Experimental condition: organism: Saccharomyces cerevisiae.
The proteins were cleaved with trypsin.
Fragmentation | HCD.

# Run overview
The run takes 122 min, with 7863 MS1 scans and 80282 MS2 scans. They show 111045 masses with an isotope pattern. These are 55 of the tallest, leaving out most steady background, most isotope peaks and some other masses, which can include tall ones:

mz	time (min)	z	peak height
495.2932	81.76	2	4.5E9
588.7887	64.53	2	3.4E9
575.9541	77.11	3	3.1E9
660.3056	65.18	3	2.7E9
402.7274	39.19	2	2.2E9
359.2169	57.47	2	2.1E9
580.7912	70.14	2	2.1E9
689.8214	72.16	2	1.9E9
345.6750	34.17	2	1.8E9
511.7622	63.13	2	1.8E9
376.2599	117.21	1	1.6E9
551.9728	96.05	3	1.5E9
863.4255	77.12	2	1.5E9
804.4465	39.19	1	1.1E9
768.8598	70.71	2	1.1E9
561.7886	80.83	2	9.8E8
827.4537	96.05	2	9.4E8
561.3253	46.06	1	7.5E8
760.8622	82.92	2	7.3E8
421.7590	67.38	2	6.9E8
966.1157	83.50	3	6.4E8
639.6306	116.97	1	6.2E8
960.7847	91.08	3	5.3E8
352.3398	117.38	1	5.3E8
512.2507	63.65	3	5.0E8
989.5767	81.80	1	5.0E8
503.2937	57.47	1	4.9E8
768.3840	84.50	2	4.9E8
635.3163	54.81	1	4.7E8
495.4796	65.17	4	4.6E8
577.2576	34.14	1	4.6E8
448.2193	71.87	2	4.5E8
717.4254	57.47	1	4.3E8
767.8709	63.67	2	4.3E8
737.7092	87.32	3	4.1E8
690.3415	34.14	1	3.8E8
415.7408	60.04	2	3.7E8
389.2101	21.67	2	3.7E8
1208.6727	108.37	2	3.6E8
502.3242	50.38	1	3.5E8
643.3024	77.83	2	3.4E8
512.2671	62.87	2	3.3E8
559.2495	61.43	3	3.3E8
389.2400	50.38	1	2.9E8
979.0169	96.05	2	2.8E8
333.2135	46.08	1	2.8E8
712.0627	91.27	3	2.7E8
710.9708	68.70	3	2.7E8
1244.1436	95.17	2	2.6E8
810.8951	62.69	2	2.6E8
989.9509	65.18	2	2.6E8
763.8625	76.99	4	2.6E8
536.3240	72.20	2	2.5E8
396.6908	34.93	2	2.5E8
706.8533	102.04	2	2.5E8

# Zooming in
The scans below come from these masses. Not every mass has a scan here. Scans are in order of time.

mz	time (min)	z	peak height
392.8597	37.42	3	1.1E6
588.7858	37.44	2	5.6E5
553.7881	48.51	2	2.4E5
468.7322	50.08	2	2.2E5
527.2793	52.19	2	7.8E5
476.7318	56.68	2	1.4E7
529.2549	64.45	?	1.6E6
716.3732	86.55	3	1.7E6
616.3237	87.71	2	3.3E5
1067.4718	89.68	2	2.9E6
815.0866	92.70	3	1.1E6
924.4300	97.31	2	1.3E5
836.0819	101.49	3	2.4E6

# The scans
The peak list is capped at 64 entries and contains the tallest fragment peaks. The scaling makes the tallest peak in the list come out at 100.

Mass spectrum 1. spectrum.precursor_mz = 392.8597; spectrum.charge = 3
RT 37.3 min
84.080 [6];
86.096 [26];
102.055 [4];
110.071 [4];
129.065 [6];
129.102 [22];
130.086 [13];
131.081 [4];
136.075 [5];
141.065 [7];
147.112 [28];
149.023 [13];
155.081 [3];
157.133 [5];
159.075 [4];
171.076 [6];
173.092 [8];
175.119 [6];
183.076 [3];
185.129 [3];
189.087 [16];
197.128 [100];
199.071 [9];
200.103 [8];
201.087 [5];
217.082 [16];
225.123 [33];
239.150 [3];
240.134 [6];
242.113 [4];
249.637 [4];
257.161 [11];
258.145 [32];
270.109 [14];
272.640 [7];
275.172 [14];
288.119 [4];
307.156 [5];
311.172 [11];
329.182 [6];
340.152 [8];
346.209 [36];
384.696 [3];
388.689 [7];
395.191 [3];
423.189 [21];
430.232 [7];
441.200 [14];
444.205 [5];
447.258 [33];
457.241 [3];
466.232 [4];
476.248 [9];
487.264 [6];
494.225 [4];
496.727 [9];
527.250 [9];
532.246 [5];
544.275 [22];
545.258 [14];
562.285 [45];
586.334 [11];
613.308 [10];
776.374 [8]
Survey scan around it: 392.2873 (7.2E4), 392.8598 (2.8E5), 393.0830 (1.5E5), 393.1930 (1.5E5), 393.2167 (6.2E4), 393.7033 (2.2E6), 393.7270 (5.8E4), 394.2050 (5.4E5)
Peak assignments:
- 147.112: y1
- 476.248: y4
- 613.308: y5
- 307.156: y5++
- 776.374: y6
- 388.689: y6++
- 496.727: y8++
- 532.246: y9++
- 185.129: b2
- 129.102: y1-H2O
- 130.086: y1-NH3
- 173.092: y3-NH3++
- 444.205: y7-H2O++
- 157.133: a2
- 84.080: immonium K-NH3
- 86.096: immonium L/I
- 102.055: immonium E
- 110.071: immonium H
- 136.075: immonium Y
Best match: IASEYHNNTK
Posterior probability: 99%

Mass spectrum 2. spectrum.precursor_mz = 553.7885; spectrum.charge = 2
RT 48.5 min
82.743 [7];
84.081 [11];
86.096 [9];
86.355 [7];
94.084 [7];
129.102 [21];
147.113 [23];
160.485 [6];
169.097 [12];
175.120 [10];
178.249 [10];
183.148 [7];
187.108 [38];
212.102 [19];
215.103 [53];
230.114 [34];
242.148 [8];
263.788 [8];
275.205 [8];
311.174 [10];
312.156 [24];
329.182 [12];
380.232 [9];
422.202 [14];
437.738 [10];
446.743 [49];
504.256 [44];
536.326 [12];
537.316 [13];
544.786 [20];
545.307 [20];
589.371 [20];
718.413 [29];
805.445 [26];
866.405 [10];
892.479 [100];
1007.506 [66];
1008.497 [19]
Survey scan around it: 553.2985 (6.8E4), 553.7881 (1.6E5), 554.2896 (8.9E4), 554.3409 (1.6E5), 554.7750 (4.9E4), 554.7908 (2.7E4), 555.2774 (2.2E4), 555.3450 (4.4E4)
Peak assignments:
- 147.113: y1
- 589.371: y5
- 718.413: y6
- 805.445: y7
- 892.479: y8
- 446.743: y8++
- 1007.506: y9
- 504.256: y9++
- 215.103: b2
- 129.102: y1-H2O
- 437.738: y8-H2O++
- 187.108: a2
- 544.786: parent-H2O++
- 84.081: immonium K-NH3
- 86.096: immonium L/I
Best match: VDSSESNLKK
Posterior probability: 99%

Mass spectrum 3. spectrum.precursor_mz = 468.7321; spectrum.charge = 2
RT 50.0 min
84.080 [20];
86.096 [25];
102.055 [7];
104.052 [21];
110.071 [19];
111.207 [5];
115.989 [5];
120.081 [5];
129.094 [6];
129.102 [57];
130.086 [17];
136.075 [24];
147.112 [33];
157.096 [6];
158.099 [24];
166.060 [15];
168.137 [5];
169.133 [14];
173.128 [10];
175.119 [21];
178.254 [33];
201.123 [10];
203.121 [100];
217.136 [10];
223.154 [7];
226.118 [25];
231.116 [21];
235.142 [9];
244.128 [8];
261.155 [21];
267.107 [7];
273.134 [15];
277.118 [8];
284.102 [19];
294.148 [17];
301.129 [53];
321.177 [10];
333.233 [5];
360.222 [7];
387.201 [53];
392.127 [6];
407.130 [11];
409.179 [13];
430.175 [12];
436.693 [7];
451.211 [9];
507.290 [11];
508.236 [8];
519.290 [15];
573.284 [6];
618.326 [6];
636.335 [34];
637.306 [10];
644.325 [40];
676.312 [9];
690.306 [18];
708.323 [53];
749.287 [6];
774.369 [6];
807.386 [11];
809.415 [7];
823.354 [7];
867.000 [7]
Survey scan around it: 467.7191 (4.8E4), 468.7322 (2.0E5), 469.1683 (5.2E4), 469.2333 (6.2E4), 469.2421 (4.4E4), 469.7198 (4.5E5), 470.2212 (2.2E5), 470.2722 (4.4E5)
Peak assignments:
- 147.112: y1
- 261.155: y2
- 360.222: y3
- 507.290: y4
- 636.335: y5
- 387.201: y6++
- 301.129: b2
- 430.175: b3
- 676.312: b5
- 129.102: y1-H2O
- 130.086: y1-NH3
- 244.128: y2-NH3
- 618.326: y5-H2O
- 273.134: a2
- 84.080: immonium K-NH3
- 102.055: immonium E
- 110.071: immonium H
- 120.081: immonium F
- 136.075: immonium Y
Best match: YHEFVNK
Posterior probability: 99%

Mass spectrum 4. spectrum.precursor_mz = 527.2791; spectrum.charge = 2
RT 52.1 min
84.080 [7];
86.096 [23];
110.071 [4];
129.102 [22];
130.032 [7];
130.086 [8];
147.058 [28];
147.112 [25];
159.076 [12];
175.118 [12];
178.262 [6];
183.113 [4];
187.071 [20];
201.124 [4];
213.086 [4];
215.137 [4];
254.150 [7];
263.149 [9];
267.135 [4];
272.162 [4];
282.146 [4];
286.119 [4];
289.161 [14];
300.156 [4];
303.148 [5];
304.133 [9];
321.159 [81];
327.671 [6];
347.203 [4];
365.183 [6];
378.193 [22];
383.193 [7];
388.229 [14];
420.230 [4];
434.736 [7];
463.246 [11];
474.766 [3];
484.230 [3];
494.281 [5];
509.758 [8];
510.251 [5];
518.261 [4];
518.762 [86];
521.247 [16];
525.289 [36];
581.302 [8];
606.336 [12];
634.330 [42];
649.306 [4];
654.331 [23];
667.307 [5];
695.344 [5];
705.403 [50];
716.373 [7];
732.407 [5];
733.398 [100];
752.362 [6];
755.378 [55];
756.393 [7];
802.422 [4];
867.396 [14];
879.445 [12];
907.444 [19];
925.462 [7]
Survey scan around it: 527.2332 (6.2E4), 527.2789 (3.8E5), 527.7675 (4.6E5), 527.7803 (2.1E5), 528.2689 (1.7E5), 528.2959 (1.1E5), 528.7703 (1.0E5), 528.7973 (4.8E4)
Peak assignments:
- 147.112: y1
- 321.159: y2
- 420.230: y3
- 521.247: b4
- 634.330: b5
- 733.398: b6
- 907.444: b7
- 129.102: y1-H2O
- 130.086: y1-NH3
- 304.133: y2-NH3
- 879.445: y7-H2O
- 303.148: b2-NH3
- 716.373: b6-NH3
- 606.336: a5
- 705.403: a6
- 518.762: parent-NH3++
- 84.080: immonium K-NH3
- 86.096: immonium L/I
Best match: RYSNLVC[+71.0371]K
Posterior probability: 90%

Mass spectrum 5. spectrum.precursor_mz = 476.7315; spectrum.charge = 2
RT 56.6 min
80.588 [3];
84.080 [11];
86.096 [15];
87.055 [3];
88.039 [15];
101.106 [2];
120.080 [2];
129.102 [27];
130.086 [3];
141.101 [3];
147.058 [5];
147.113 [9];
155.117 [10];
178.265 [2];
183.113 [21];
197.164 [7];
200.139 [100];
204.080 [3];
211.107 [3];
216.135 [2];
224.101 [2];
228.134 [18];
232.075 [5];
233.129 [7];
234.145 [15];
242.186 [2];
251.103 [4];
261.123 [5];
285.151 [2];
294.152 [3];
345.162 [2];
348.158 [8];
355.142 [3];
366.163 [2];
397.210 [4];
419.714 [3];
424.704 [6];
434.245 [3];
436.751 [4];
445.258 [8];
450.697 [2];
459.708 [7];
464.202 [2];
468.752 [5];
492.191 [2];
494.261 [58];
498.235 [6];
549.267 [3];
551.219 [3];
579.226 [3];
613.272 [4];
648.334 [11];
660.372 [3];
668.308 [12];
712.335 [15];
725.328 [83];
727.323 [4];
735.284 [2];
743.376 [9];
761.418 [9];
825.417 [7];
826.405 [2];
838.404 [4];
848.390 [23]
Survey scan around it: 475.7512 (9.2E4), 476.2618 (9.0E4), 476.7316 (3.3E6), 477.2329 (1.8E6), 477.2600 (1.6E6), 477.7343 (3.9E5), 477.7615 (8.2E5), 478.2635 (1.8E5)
Peak assignments:
- 147.113: y1
- 234.145: y2
- 397.210: y3
- 494.261: y4
- 668.308: y5
- 725.328: y6
- 419.714: y7++
- 228.134: b2
- 129.102: y1-H2O
- 130.086: y1-NH3
- 216.135: y2-H2O
- 211.107: b2-NH3
- 87.055: a1
- 200.139: a2
- 204.080: internal GC[+71.0371]-CO
- 232.075: internal GC[+71.0371]
- 233.129: internal PY-CO
- 251.103: internal YS
- 261.123: internal PY
- 345.162: internal LGC[+71.0371]
- 348.158: internal PYS
- 492.191: internal GC[+71.0371]PY
- 84.080: immonium K-NH3
- 86.096: immonium L/I
- 101.106: immonium K
Best match: NLGC[+71.0371]PYSK
Posterior probability: 90%
Looks chimeric with: KIVDGFM[Oxidation]K, charge 2, m/z 477.26; its peaks: b2 242.186, y4 498.235, b6 660.372, y6 712.335, y7 825.417

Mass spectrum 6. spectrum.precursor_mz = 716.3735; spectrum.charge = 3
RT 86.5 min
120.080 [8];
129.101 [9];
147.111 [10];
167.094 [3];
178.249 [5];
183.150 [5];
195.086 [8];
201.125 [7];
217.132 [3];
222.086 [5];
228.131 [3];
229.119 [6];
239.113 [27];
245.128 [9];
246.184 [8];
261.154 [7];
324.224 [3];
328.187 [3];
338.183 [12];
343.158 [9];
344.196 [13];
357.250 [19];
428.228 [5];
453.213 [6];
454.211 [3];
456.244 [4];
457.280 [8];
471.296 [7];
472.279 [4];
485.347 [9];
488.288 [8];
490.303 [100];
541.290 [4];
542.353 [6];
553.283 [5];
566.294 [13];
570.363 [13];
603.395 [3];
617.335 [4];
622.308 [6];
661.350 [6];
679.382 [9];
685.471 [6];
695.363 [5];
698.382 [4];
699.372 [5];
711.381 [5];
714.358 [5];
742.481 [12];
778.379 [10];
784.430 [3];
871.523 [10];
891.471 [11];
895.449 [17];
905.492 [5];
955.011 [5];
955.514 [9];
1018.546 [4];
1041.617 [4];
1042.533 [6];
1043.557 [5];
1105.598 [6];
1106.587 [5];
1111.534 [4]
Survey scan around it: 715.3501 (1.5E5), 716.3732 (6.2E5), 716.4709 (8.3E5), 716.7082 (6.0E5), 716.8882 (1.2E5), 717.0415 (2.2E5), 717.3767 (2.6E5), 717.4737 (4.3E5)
Peak assignments:
- 147.111: y1
- 357.250: y3
- 485.347: y4
- 685.471: y6
- 742.481: y7
- 871.523: y8
- 1018.546: y9
- 1105.598: y10
- 955.011: y17++
- 239.113: b2
- 338.183: b3
- 453.213: b4
- 566.294: b5
- 679.382: b6
- 895.449: b8
- 1042.533: b9
- 129.101: y1-H2O
- 1111.534: b10-H2O
- 328.187: internal VDI
- 120.080: immonium F
- 955.514: y17++ isotope
Best match: THVDILTDFSM[Oxidation]EGTVKPLK
Posterior probability: 99%

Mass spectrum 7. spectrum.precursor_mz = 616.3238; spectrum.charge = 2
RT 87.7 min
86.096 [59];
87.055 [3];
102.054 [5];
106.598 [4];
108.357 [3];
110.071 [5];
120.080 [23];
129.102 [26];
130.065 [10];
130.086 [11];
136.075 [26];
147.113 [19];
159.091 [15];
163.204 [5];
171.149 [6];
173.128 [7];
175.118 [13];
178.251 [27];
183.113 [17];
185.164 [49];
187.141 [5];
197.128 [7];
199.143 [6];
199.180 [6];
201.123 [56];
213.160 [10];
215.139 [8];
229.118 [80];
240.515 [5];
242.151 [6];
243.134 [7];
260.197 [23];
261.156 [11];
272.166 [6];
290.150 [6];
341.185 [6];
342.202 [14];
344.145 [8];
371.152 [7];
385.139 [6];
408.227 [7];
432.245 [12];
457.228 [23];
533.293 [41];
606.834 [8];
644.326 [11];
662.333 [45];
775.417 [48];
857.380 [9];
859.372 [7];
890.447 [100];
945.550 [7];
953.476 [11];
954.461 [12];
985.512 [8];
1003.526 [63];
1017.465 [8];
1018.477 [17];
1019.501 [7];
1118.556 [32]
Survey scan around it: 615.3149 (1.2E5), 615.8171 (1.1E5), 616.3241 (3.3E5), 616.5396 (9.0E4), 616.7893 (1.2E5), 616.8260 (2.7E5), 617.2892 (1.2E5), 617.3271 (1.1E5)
Peak assignments:
- 147.113: y1
- 260.197: y2
- 432.245: y4
- 533.293: y5
- 662.333: y6
- 775.417: y7
- 890.447: y8
- 1003.526: y9
- 1118.556: y10
- 229.118: b2
- 342.202: b3
- 457.228: b4
- 129.102: y1-H2O
- 130.086: y1-NH3
- 644.326: y6-H2O
- 985.512: y9-H2O
- 201.123: a2
- 215.139: internal LE-CO
- 243.134: internal LE
- 344.145: internal DID
- 86.096: immonium L/I
- 102.054: immonium E
Best match: LDIDLETGDLK
Posterior probability: 99%

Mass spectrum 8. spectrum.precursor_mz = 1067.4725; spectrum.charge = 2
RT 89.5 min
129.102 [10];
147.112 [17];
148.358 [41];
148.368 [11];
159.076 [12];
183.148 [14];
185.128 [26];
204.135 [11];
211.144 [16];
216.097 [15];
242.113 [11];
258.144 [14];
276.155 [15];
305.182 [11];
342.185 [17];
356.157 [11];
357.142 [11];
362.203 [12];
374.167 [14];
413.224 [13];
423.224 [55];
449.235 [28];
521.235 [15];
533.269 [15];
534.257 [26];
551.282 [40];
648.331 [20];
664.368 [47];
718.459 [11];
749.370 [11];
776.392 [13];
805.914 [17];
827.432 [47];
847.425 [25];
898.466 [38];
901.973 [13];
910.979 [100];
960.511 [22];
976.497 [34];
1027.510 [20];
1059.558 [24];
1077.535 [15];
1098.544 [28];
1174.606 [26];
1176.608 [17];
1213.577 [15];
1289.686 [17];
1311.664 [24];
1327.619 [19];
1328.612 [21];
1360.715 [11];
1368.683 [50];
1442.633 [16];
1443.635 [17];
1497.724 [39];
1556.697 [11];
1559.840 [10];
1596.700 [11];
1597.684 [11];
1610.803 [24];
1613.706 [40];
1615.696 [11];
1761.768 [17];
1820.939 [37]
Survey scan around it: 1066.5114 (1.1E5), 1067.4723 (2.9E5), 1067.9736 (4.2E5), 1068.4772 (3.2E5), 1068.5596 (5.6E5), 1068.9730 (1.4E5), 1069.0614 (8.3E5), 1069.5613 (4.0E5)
Peak assignments:
- 147.112: y1
- 276.155: y2
- 423.224: y3
- 551.282: y4
- 664.368: y5
- 827.432: y6
- 898.466: y7
- 1027.510: y8
- 1098.544: y9
- 1213.577: y10
- 1327.619: y11
- 1442.633: y12
- 1556.697: y13
- 1613.706: y14
- 159.076: b2
- 374.167: b4
- 521.235: b5
- 129.102: y1-H2O
- 258.144: y2-H2O
- 533.269: y4-H2O
- 534.257: y4-NH3
- 1596.700: y14-NH3
- 242.113: b3-H2O
- 356.157: b4-H2O
- 357.142: b4-NH3
- 1328.612: y11 isotope
- 1443.635: y12 isotope
Best match: TGTNFGNDNDAEAYLQFEK
Posterior probability: 99%

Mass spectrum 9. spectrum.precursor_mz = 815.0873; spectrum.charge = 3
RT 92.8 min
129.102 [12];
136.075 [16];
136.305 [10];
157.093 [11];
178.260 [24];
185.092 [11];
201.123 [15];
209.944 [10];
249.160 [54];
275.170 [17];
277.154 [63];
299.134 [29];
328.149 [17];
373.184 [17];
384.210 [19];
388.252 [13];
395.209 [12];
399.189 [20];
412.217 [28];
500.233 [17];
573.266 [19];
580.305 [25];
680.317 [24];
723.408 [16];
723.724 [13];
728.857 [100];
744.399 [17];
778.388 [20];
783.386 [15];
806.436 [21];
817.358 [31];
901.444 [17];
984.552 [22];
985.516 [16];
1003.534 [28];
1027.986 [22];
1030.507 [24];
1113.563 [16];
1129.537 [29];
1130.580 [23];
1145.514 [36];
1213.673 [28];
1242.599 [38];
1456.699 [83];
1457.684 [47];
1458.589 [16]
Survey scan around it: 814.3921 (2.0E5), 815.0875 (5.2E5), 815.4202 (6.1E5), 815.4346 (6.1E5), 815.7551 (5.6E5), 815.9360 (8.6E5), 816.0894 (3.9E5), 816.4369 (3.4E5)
Peak assignments:
- 680.317: y6
- 1030.507: y9
- 1145.514: y10
- 573.266: y10++
- 1456.699: y13
- 728.857: y13++
- 778.388: y14++
- 277.154: b2
- 249.160: a2
- 299.134: internal PSN
- 412.217: internal LPSN
- 136.075: immonium Y
Best match: YLLPSNISVPTIN[Deamidated]NVHTSESTR
Posterior probability: 75%
Next best: YLLPSNISVPTINN[Deamidated]VHTSESTR (prob. 15%)

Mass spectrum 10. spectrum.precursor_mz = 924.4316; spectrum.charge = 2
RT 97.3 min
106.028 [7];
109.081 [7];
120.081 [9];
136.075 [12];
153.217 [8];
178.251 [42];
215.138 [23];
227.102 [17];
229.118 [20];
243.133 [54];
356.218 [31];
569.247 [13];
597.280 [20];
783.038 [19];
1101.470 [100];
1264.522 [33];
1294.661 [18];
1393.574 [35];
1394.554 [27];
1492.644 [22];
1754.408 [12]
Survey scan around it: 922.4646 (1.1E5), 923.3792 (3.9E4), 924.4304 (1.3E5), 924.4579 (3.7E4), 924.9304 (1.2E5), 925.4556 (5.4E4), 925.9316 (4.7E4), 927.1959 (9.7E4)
Peak assignments:
- 597.280: y4
- 1101.470: y8
- 1264.522: y9
- 1393.574: y10
- 1492.644: y11
- 243.133: b2
- 356.218: b3
- 215.138: a2
- 227.102: internal PE
- 229.118: internal VE
- 120.081: immonium F
- 136.075: immonium Y
Best match: ELLVEYPEYDC[+71.0371]FTR
Posterior probability: 90%

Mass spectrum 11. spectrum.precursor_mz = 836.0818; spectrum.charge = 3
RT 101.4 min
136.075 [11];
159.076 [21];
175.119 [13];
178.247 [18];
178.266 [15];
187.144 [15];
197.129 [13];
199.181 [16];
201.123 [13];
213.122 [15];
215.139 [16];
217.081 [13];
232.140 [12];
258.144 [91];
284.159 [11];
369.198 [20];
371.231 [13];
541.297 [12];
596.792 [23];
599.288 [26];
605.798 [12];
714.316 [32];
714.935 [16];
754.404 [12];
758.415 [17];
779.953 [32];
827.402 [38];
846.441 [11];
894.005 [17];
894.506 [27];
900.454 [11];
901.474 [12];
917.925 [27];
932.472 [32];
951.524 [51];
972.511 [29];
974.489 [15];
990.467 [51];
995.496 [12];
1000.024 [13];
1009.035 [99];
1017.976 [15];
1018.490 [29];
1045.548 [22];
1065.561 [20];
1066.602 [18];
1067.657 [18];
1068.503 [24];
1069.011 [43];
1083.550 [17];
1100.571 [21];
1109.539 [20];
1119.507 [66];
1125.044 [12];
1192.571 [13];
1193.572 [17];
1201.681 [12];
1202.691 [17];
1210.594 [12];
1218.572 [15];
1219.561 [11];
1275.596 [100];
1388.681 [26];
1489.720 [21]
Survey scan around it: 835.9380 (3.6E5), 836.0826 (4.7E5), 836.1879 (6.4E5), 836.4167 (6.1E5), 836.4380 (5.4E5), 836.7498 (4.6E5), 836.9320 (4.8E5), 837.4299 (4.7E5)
Peak assignments:
- 175.119: y1
- 232.140: y2
- 369.198: y3
- 599.288: y5
- 714.316: y6
- 827.402: y7
- 990.467: y8
- 1119.507: y9
- 1218.572: y10
- 1275.596: y11
- 1388.681: y12
- 1489.720: y13
- 917.925: y16++
- 1017.976: y18++
- 1068.503: y19++
- 1125.044: y20++
- 159.076: b2
- 258.144: b3
- 371.231: b4
- 541.297: b6-H2O
- 187.144: internal IT-CO
- 197.129: internal IT-H2O
- 201.123: internal SI
- 215.139: internal IT
- 217.081: internal TD
- 136.075: immonium Y
- 1069.011: y19++ isotope
Best match: TGVITSITDETLGVEYLDTEHGR
Posterior probability: 99%

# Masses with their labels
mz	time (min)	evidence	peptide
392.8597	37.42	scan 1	IASEYHNNTK
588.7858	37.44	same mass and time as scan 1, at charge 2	IASEYHNNTK
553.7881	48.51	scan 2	VDSSESNLKK
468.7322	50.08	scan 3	YHEFVNK
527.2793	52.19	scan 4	RYSNLVC[+71.0371]K
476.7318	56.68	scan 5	NLGC[+71.0371]PYSK
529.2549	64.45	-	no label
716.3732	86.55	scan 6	THVDILTDFSM[Oxidation]EGTVKPLK
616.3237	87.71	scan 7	LDIDLETGDLK
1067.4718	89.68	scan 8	TGTNFGNDNDAEAYLQFEK
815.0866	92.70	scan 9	YLLPSNISVPTIN[Deamidated]NVHTSESTR (site uncertain)
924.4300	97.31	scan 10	ELLVEYPEYDC[+71.0371]FTR
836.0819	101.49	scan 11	TGVITSITDETLGVEYLDTEHGR